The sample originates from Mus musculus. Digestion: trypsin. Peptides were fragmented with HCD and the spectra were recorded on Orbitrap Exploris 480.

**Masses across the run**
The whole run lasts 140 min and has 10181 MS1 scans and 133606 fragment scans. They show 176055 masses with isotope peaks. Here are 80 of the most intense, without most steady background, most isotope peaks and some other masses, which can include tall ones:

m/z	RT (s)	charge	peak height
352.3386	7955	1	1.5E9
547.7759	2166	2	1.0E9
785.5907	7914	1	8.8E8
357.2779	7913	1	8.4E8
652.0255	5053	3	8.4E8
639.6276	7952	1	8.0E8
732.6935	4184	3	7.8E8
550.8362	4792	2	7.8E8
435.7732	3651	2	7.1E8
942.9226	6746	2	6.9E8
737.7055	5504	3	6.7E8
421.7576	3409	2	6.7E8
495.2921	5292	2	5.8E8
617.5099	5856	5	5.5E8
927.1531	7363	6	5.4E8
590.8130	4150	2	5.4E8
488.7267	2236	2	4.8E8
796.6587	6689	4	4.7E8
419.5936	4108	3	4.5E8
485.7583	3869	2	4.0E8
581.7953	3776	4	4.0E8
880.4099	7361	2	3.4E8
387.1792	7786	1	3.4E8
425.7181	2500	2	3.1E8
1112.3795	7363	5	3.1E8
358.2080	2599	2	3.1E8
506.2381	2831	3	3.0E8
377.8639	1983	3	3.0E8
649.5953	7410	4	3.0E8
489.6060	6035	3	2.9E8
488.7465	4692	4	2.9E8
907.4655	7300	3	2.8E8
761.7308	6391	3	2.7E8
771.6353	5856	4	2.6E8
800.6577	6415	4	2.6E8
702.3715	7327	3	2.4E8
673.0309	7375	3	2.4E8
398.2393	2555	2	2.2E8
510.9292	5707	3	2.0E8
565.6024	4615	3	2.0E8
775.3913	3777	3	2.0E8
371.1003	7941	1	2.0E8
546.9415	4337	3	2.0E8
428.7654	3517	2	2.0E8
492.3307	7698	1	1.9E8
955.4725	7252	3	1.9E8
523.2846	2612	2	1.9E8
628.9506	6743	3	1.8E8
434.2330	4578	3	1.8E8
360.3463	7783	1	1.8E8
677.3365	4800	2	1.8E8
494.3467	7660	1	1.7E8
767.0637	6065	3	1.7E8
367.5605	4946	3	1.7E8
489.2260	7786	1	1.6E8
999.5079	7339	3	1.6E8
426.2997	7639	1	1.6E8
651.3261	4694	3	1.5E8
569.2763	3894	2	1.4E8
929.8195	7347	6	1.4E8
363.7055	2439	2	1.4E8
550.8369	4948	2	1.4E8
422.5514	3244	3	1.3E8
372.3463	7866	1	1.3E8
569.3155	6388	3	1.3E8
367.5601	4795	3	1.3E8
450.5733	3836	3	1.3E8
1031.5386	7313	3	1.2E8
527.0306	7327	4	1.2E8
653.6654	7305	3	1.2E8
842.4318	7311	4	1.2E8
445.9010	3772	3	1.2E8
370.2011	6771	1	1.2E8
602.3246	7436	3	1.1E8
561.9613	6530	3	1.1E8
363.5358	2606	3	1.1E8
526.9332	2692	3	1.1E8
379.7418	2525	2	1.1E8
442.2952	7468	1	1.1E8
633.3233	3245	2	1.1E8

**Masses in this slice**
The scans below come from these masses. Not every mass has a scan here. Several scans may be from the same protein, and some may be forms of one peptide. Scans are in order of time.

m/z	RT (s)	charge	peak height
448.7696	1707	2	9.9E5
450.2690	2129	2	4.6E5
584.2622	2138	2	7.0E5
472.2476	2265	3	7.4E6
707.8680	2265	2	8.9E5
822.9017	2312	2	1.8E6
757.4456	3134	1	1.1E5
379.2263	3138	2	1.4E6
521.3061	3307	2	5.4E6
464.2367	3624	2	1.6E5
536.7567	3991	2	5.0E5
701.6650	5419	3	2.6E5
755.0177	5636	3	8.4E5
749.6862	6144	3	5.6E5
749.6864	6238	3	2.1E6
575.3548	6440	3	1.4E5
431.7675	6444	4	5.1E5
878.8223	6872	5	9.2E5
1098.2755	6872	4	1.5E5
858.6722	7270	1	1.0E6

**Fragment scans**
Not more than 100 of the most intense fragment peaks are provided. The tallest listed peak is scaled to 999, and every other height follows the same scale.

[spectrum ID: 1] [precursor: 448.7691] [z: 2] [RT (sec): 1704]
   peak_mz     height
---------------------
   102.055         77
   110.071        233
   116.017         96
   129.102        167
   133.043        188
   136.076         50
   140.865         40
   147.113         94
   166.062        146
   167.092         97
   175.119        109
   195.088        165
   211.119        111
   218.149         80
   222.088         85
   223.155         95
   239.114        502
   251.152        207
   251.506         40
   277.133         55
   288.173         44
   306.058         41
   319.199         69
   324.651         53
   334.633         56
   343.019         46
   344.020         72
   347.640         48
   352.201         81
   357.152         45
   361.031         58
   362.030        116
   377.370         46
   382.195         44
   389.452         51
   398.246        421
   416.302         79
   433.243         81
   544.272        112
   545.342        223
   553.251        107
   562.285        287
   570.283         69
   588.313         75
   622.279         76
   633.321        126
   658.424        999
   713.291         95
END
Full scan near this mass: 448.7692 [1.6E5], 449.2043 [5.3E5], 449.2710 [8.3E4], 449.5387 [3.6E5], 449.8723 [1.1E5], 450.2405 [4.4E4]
Call: THLELKR (prob. 98%)
Source protein: Allograft inflammatory factor 1 (Aif1, O70200)
Assigned peaks:
102.055,imm(E)
110.071,imm(H)
175.119,y1
211.119,a2
223.155,int. HL-CO
239.114,b2
251.152,int. HL
352.201,b3
398.246,y6(2+)
416.302,y3
545.342,y4
658.424,y5

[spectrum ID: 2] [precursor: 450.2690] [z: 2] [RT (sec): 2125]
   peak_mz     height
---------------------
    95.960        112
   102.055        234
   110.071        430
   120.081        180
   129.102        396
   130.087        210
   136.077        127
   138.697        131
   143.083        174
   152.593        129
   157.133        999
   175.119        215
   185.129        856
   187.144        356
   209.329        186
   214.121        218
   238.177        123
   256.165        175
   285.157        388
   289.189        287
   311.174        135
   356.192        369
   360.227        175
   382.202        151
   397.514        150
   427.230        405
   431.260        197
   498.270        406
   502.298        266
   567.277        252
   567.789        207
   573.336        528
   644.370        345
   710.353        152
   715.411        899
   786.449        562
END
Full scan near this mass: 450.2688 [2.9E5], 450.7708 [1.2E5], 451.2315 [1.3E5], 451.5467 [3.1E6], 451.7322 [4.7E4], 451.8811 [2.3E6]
Call: IAAAAAAAAAK (prob. 99%)
Source protein: Large ribosomal subunit protein eL14 (Rpl14, Q9CR57)
Assigned peaks:
129.102,y1-H2O
130.087,y1-NH3
143.083,int. AA
157.133,a2
185.129,b2
256.165,b3
285.157,int. AAAA
289.189,y3
360.227,y4
431.260,y5
502.298,y6
573.336,y7
644.370,y8
715.411,y9
786.449,y10

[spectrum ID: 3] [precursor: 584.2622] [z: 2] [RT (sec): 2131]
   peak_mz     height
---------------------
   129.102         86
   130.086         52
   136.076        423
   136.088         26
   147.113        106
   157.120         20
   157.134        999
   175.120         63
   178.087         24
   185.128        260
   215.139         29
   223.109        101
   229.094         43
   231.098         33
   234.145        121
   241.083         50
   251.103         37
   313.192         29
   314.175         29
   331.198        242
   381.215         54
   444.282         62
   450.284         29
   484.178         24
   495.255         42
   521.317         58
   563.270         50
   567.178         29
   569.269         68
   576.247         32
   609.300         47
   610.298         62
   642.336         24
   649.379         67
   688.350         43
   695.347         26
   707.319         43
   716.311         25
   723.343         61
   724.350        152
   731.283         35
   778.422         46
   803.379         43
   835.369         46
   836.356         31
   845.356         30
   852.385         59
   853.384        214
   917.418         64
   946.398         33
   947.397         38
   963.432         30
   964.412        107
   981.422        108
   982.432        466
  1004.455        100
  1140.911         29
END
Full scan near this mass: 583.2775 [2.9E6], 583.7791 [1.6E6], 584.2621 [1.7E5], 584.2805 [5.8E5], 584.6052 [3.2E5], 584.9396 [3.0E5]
Call: YSNDEDLPSK (prob. 99%)
Source protein: Allograft inflammatory factor 1 (Aif1, O70200)
Assigned peaks:
129.102,y1-H2O
130.086,y1-NH3
136.076,imm(Y)
147.113,y1
223.109,a2
234.145,y2
251.103,b2
331.198,y3
444.282,y4
688.350,y6
803.379,y7
917.418,y8
1004.455,y9
Another precursor seems to contribute: AIEENNNFSK (2+), giving b2 185.128, y3 381.215, y4 495.255, y5 609.300, y6 723.343, y7 852.385, y8 981.422

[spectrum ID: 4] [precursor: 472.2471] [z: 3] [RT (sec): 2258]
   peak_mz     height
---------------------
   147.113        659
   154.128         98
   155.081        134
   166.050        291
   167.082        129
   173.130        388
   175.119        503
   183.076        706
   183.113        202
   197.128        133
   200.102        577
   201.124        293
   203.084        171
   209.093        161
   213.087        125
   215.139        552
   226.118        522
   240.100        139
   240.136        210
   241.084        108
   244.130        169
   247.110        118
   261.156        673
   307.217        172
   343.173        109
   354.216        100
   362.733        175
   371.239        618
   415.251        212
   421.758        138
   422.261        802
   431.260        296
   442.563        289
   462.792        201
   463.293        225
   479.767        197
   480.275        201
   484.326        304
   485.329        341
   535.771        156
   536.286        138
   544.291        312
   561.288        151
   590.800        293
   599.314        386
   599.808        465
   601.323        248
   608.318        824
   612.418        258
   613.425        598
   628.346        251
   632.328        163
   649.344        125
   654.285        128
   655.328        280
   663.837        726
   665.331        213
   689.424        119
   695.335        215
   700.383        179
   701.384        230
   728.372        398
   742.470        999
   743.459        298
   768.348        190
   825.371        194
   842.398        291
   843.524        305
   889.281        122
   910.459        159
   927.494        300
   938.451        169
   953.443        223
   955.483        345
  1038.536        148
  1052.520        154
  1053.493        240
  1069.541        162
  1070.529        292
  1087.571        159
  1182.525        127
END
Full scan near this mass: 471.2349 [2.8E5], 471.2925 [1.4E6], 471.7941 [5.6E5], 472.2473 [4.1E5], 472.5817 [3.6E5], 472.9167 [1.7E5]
Call: AQQEERLEGINK (prob. 99%)
Source protein: Allograft inflammatory factor 1 (Aif1, O70200)
Assigned peaks:
147.113,y1
183.076,b2-NH3
200.102,b2
244.130,y2-NH3
261.156,y2
415.251,y7(2+)
431.260,y4
479.767,y8(2+)
535.771,y9-NH3(2+)
544.291,y9(2+)
599.314,y10-H2O(2+)
599.808,y10-NH3(2+)
608.318,y10(2+)
663.837,y11-NH3(2+)
1070.529,y9-NH3
1087.571,y9

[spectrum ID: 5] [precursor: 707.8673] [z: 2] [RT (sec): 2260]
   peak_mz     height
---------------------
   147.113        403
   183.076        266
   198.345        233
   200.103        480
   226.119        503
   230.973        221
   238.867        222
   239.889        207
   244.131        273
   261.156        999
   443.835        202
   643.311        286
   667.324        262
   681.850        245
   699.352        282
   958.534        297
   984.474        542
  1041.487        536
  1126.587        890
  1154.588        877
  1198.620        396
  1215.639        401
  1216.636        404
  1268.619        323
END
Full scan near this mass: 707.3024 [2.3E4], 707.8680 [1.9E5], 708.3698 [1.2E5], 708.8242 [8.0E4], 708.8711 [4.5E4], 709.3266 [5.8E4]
Same neutral mass as scan 4, in a different charge state and at about the same time. The peaks in common include that scan's b2, y1 and y2.
Call: AQQEERLEGINK (prob. 99%)
Source protein: Allograft inflammatory factor 1 (Aif1, O70200)
Assigned peaks:
147.113,y1
183.076,b2-NH3
200.103,b2
244.131,y2-NH3
261.156,y2
699.352,prec-NH3(2+)
958.534,y8
984.474,b8
1041.487,b9
1126.587,a10
1154.588,b10
1198.620,y10-NH3
1215.639,y10
1216.636,y10 isotope
1268.619,b11

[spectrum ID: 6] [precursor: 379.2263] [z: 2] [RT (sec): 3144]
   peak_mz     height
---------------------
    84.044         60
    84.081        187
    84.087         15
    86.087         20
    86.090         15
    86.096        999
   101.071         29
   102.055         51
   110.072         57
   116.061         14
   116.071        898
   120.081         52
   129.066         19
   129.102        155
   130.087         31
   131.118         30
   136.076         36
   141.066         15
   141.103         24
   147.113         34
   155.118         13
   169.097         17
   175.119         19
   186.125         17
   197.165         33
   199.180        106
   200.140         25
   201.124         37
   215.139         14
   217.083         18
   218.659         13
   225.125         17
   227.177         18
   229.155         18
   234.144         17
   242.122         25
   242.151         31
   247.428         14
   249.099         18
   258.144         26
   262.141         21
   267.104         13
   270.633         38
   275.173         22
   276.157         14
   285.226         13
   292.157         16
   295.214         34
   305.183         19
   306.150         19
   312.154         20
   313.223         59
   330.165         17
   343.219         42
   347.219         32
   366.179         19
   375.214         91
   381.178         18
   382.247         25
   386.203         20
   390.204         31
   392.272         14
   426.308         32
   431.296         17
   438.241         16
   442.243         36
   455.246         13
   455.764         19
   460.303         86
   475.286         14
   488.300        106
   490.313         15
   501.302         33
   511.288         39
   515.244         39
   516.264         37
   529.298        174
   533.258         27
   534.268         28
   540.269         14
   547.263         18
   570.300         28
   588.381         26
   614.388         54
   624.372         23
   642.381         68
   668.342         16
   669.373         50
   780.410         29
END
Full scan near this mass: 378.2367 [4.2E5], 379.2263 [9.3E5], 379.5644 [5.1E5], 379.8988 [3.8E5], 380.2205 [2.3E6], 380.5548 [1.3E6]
Call: KAISELP (prob. 95%)
Source protein: Allograft inflammatory factor 1 (Aif1, O70200)
Assigned peaks:
84.044,imm(E-H2O)
84.081,imm(K-NH3)
86.096,imm(L/I)
102.055,imm(E)
116.071,y1
200.140,b2
201.124,int. IS
217.083,int. SE
229.155,y2
285.226,a3
295.214,b3-H2O
312.154,int. ISE-H2O
313.223,b3
330.165,int. ISE
382.247,b4-H2O
501.302,a5
511.288,b5-H2O
529.298,b5
614.388,a6
624.372,b6-H2O
642.381,b6

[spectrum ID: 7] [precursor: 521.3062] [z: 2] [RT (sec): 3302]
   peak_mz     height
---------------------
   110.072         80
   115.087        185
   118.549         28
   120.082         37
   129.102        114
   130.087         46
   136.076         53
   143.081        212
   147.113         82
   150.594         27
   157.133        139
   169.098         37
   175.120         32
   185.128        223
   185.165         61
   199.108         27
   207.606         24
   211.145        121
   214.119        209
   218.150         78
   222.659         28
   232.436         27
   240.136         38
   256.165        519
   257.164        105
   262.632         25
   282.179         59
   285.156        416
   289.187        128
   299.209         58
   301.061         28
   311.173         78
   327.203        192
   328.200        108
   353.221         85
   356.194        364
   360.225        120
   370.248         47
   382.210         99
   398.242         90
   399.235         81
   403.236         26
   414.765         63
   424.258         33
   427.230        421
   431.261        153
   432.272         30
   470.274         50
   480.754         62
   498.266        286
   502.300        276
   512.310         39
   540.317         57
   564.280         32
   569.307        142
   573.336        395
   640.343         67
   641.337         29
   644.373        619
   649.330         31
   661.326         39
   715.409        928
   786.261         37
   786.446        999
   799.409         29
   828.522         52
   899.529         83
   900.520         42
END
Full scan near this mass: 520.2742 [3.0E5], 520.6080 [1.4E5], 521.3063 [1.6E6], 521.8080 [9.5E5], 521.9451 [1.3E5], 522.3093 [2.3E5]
Compared with scan 2, this peptide measures about 142.07 Da heavier. Recurring here: scan 2's y3, y4, y5, y6, y7, y8, y9 and y10. Shifted by that mass: scan 2's b2 to 327.203 (b4 here), b3 to 398.242 (b5 here).
Call: AAIAAAAAAAAAK (prob. 99%)
Source protein: Large ribosomal subunit protein eL14 (Rpl14, Q9CR57)
Assigned peaks:
115.087,a2
129.102,y1-H2O
130.087,y1-NH3
143.081,b2
147.113,y1
157.133,int. AI-CO
185.128,int. AI
214.119,int. AAA
218.150,y2
256.165,b3
285.156,int. AAAA
289.187,y3
299.209,a4
327.203,b4
360.225,y4
370.248,a5
398.242,b5
431.261,y5
502.300,y6
540.317,b7
573.336,y7
644.373,y8
715.409,y9
786.446,y10
899.529,y11

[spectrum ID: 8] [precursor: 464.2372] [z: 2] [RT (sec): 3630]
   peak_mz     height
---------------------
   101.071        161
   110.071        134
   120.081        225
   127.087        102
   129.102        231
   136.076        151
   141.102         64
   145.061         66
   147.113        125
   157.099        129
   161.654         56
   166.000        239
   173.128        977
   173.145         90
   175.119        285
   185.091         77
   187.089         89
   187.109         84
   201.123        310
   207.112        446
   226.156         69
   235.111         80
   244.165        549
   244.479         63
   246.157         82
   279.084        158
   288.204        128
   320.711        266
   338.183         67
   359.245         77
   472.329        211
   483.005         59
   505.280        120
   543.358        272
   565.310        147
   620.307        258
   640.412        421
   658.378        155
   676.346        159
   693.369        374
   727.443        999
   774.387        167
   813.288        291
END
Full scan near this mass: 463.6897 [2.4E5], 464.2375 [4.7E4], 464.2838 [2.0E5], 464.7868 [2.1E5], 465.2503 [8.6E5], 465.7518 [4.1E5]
Call: SFQNYIR (prob. 70%)
Source protein: Ras GTPase-activating protein 3 (Rasa3, Q60790), if the peptide is right
Assigned peaks:
101.071,imm(Q)
120.081,imm(F)
136.076,imm(Y)
175.119,y1
207.112,a2
235.111,b2
288.204,y2
565.310,y4
676.346,y5-NH3
693.369,y5

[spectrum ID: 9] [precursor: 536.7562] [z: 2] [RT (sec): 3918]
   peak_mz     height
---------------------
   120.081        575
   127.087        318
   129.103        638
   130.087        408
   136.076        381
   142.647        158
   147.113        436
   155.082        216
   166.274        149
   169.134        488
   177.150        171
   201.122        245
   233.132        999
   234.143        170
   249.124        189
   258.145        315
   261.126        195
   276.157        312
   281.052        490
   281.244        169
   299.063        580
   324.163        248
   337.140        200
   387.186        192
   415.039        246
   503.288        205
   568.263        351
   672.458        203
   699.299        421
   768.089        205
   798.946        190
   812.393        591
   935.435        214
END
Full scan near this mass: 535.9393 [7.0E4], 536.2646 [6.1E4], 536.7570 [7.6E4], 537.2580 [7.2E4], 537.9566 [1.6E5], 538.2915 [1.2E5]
Call: M[Oxidation]ILMYEEK (prob. 99%)
Source protein: Allograft inflammatory factor 1 (Aif1, O70200)
Assigned peaks:
129.103,y1-H2O
130.087,y1-NH3
136.076,imm(Y)
147.113,y1
233.132,a2
258.145,y2-H2O
261.126,b2
276.157,y2
387.186,y3-H2O
568.263,y4
699.299,y5
812.393,y6

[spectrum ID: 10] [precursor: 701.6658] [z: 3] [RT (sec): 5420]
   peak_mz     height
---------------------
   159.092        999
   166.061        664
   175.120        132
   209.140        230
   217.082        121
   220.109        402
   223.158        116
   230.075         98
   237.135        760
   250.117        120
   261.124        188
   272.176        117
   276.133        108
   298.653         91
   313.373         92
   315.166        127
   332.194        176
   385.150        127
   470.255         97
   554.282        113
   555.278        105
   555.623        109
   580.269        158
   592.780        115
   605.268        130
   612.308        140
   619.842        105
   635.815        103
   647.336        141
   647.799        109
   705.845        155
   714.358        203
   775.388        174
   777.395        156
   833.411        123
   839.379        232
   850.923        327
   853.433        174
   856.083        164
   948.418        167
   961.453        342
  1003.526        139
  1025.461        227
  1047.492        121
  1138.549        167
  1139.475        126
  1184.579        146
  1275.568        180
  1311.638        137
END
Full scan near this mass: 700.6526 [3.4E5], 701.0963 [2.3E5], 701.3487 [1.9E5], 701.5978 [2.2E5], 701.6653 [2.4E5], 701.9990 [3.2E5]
Call: DTWFQLQHVDADSEVQGK (prob. 99%)
Source protein: Ras GTPase-activating protein 3 (Rasa3, Q60790)
Assigned peaks:
159.092,imm(W)
217.082,b2
315.166,y3-NH3
332.194,y3
385.150,b3-H2O
592.780,y11(2+)
647.336,y6
647.799,y12-H2O(2+)
777.395,y14(2+)
833.411,y8
850.923,y15(2+)
948.418,y9
1047.492,y10
1138.549,b9-NH3

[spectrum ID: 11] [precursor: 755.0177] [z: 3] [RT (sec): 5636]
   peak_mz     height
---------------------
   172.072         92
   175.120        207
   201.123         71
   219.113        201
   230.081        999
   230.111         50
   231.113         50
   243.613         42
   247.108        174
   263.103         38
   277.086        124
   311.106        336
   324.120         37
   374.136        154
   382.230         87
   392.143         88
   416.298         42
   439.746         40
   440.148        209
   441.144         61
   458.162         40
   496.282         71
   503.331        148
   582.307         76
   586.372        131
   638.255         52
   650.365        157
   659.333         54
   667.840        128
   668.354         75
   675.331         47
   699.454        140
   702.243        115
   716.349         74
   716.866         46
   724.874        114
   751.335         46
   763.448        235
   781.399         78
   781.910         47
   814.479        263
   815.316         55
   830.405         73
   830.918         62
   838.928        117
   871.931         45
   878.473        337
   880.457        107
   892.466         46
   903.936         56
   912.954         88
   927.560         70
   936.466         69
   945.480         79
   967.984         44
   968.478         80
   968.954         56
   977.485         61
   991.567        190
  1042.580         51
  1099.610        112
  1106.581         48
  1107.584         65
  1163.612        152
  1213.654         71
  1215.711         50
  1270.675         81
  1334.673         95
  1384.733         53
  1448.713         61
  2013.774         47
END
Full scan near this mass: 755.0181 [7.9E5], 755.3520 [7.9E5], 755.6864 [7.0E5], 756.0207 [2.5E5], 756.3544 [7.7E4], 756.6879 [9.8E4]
Call: YM[Oxidation]EFDLNGNGDIDIM[Oxidation]SLKR (prob. 99%)
Source protein: Allograft inflammatory factor 1 (Aif1, O70200)
Assigned peaks:
172.072,int. NG
175.120,y1
201.123,int. SL
247.108,b2-CH4SO
263.103,int. FD
277.086,int. M[Oxidation]E
311.106,b2
374.136,int. EFD-H2O
382.230,y6(2+)
392.143,int. EFD
416.298,y3
439.746,y7(2+)
440.148,b3
496.282,y8(2+)
503.331,y4
582.307,y10(2+)
650.365,y5
659.333,y12-NH3(2+)
667.840,y12(2+)
699.454,y6-CH4SO
702.243,b5
716.349,y13-NH3(2+)
724.874,y13(2+)
751.335,b6-CH4SO
763.448,y6
781.399,y14(2+)
814.479,y7-CH4SO
815.316,b6
830.405,y15-NH3(2+)
838.928,y15(2+)
878.473,y7
903.936,y16-NH3(2+)
927.560,y8-CH4SO
967.984,y17-H2O(2+)
968.478,y17-H2O(2+) isotope
991.567,y8
1099.610,y10-CH4SO
1106.581,y9
1107.584,y9 isotope
1163.612,y10
1213.654,y11-CH4SO
1270.675,y12-CH4SO
1334.673,y12
1448.713,y13

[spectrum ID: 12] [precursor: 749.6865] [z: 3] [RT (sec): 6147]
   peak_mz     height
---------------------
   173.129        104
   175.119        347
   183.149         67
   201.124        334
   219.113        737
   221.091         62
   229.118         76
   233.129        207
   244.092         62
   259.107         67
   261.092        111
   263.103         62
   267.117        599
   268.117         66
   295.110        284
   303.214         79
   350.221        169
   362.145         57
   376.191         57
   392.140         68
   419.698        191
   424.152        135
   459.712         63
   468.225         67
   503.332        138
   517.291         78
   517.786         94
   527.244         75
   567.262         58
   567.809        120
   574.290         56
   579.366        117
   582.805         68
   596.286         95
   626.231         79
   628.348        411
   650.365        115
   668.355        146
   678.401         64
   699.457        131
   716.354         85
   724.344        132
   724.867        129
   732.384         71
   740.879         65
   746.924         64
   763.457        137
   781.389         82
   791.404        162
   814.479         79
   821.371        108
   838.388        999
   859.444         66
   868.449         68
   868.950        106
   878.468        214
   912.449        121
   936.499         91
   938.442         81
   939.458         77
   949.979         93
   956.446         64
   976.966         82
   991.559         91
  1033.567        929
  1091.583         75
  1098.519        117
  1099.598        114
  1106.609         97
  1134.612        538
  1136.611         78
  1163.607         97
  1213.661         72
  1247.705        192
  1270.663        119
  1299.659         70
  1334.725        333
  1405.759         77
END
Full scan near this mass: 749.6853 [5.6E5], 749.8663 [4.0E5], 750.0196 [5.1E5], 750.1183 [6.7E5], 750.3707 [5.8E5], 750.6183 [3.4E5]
Relative to scan 11, the neutral mass is about 15.99 Da lighter. Shared peaks include that scan's y4, y5, y6, y7, y8, y10, y13(2+) and y14(2+). Moved by the same mass: that scan's b2 to 295.110, b3 to 424.152.
Call: YMEFDLNGNGDIDIM[Oxidation]SLKR (prob. 99%)
Source protein: Allograft inflammatory factor 1 (Aif1, O70200)
Assigned peaks:
175.119,y1
267.117,a2
295.110,b2
303.214,y2
424.152,b3
503.332,y4
650.365,y5
716.354,y13-NH3(2+)
724.867,y13(2+)
763.457,y6
781.389,y14(2+)
814.479,y7-CH4SO
878.468,y7
912.449,y16(2+)
976.966,y17(2+)
991.559,y8
1106.609,y9
1163.607,y10

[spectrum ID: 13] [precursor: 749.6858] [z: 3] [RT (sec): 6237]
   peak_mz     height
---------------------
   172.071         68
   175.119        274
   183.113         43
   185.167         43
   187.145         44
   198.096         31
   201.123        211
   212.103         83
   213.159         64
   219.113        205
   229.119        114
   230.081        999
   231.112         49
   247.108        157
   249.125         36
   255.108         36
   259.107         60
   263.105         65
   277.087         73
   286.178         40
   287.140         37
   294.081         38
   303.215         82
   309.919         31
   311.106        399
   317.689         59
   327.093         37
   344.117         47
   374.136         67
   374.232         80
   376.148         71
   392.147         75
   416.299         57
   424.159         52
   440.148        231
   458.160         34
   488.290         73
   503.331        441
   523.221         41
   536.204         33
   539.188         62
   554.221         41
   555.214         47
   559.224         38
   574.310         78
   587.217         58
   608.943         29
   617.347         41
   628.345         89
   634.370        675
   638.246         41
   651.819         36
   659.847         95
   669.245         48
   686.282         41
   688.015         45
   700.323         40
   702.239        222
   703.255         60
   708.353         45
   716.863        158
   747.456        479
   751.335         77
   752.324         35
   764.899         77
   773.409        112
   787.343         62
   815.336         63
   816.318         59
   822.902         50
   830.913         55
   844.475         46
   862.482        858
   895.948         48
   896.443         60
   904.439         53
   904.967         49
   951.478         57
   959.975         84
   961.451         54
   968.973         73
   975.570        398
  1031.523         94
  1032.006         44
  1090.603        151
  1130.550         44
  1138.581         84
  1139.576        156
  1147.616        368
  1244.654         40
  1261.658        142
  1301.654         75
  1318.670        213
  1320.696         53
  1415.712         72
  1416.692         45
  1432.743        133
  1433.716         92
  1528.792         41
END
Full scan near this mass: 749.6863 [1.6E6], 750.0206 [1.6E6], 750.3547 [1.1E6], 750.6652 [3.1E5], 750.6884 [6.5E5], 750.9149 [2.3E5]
Same precursor as scan 12, but 2 min later. A modification may sit on another residue here, which would move the fragments between the two sites. Shared peaks include that scan's y1, y2 and y4.
Call: YM[Oxidation]EFDLNGNGDIDIMSLKR (prob. 99%)
Source protein: Allograft inflammatory factor 1 (Aif1, O70200)
Assigned peaks:
172.071,int. NG
175.119,y1
183.113,int. SL-H2O
201.123,int. SL
229.119,int. DL
247.108,b2-CH4SO
263.105,int. FD
277.087,int. M[Oxidation]E
303.215,y2
311.106,b2
317.689,y5(2+)
374.136,int. EFD-H2O
374.232,y6(2+)
376.148,b3-CH4SO
392.147,int. EFD
416.299,y3
440.148,b3
488.290,y8(2+)
503.331,y4
523.221,b4-CH4SO
559.224,a4
574.310,y10(2+)
587.217,b4
617.347,y5-NH3
634.370,y5
638.246,b5-CH4SO
659.847,y12(2+)
702.239,b5
708.353,y13-NH3(2+)
716.863,y13(2+)
747.456,y6
751.335,b6-CH4SO
764.899,y14-NH3(2+)
773.409,y14(2+)
815.336,b6
830.913,y15(2+)
844.475,y7-H2O
862.482,y7
895.948,y16-NH3(2+)
896.443,y16-NH3(2+) isotope
904.439,y16(2+)
959.975,y17-H2O(2+)
968.973,y17(2+)
975.570,y8
1090.603,y9
1147.616,y10
1261.658,y11
1301.654,y12-NH3
1318.670,y12
1415.712,y13-NH3
1432.743,y13
1528.792,y14-NH3

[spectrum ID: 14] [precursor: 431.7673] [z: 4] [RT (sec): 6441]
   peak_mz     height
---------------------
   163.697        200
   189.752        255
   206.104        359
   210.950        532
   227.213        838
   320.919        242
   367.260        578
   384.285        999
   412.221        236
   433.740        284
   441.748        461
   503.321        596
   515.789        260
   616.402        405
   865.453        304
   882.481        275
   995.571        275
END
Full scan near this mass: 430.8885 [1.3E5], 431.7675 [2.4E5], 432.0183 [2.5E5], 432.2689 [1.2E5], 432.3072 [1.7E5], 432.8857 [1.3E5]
Call: KLHFQVELLLDKLK (prob. 90%)
Source protein: Integrin alpha-V (Itgav, P43406)
Assigned peaks:
441.748,b7(2+)
503.321,y4
616.402,y5
865.453,b7-NH3
882.481,b7
995.571,b8

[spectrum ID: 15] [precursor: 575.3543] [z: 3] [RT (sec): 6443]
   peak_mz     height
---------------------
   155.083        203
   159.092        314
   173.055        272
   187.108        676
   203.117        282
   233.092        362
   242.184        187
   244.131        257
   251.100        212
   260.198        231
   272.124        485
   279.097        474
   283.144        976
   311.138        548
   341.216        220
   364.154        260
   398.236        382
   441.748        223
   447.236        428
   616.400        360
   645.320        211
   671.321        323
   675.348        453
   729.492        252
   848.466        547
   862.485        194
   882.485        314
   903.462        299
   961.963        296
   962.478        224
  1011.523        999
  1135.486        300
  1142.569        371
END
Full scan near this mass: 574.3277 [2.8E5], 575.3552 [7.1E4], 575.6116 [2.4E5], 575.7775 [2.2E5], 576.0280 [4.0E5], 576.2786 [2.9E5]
The same neutral mass as scan 14, in a different charge state and at about the same time. The peaks in common include that scan's b7, b7(2+) and y5.
Call: KLHFQVELLLDKLK (prob. 90%)
Source protein: Integrin alpha-V (Itgav, P43406)
Assigned peaks:
242.184,b2
260.198,y2
441.748,b7(2+)
616.400,y5
729.492,y6
882.485,b7
Another precursor seems to contribute: DGVYFMYEALHGPPK (3+), giving b2 173.055, b3 272.124, y8 848.466, y9 1011.523, y10 1142.569

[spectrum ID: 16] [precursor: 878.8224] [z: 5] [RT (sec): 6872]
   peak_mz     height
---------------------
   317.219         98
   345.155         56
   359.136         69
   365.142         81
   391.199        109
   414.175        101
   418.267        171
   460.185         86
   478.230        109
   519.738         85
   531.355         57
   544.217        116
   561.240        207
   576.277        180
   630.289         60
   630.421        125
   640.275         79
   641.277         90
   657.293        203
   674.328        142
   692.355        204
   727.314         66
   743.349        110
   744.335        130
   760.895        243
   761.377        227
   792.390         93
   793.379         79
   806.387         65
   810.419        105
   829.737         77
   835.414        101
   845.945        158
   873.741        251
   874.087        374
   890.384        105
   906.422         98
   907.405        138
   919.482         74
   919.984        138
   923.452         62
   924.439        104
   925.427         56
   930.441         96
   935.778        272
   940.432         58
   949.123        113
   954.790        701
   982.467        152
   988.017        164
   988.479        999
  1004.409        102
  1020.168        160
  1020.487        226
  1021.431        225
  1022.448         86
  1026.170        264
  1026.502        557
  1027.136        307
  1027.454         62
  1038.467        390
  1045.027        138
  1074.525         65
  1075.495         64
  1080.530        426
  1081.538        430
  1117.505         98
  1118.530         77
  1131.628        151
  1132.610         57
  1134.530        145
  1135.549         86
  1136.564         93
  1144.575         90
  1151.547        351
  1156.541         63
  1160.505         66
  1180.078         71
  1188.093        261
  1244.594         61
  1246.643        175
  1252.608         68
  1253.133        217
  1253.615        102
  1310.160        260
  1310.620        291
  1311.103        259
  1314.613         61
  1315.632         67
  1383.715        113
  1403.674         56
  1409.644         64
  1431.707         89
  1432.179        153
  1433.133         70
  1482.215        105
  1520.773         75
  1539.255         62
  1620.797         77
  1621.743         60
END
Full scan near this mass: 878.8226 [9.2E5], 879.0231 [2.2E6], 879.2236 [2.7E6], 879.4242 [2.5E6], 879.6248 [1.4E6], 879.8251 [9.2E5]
Call: NNANFLSYNIYLTGWDESQANHFAVHHDEEKDVITGLK (prob. 99%)
Source protein: NADPH oxidase 2 (Cybb, Q61093)
Assigned peaks:
317.219,y3
345.155,int. TGW
359.136,int. GWD
391.199,int. YNI
414.175,b4
418.267,y4
460.185,int. TGWD
478.230,int. LSYN
531.355,y5
544.217,b5-NH3
561.240,b5
630.421,y6
657.293,b6-NH3
674.328,b6
692.355,y12(2+)
743.349,b7-H2O
744.335,b7-NH3
760.895,y13(2+)
792.390,y21(3+)
810.419,y14(2+)
835.414,y22(3+)
845.945,y15(2+)
873.741,y23(3+)
906.422,b8-H2O
907.405,b8-NH3
919.482,y16(2+)
919.984,y16(2+) isotope
924.439,b8
935.778,y24(3+)
954.790,y25(3+)
988.017,y17(2+)
988.479,y26(3+)
1021.431,b9-NH3
1026.170,y27(3+)
1026.502,y27(3+) isotope
1038.467,b9
1045.027,y18(2+)
1080.530,y19(2+)
1131.628,y10
1134.530,b10-NH3
1135.549,y20-H2O(2+)
1144.575,y20(2+)
1151.547,b10
1188.093,y21(2+)
1246.643,y11
1252.608,y22(2+)
1314.613,b11
1383.715,y12
1482.215,y26(2+)
1520.773,y13
1621.743,b28-NH3(2+)

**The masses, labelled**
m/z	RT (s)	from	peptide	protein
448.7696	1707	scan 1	THLELKR	Aif1
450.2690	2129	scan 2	IAAAAAAAAAK	Rpl14
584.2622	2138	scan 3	YSNDEDLPSK	Aif1
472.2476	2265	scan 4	AQQEERLEGINK	Aif1
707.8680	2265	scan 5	AQQEERLEGINK	Aif1
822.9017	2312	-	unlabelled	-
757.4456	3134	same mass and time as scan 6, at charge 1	KAISELP	Aif1
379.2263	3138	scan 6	KAISELP	Aif1
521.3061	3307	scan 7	AAIAAAAAAAAAK	Rpl14
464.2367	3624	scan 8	SFQNYIR (uncertain)	Rasa3, if the peptide is right
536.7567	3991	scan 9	M[Oxidation]ILMYEEK	Aif1
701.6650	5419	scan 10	DTWFQLQHVDADSEVQGK	Rasa3
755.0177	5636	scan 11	YM[Oxidation]EFDLNGNGDIDIM[Oxidation]SLKR	Aif1
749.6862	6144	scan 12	YMEFDLNGNGDIDIM[Oxidation]SLKR	Aif1
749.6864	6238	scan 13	YM[Oxidation]EFDLNGNGDIDIMSLKR	Aif1
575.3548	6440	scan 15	KLHFQVELLLDKLK	Itgav
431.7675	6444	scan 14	KLHFQVELLLDKLK	Itgav
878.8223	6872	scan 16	NNANFLSYNIYLTGWDESQANHFAVHHDEEKDVITGLK	Cybb
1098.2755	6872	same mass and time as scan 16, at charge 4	NNANFLSYNIYLTGWDESQANHFAVHHDEEKDVITGLK	Cybb
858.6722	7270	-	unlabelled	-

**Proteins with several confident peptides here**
- Scans 1, 3, 4, 5, 6, 9, 11, 12 and 13: 6 peptides of Allograft inflammatory factor 1 (Aif1, O70200). These scans cover residues 18-29, 37-46, 54-72, 82-88, 120-127 and 141-147 of its 147 residues.
- Scans 2 and 7: 2 peptides of Large ribosomal subunit protein eL14 (Rpl14, Q9CR57). These scans cover residues 148-160 of its 217 residues.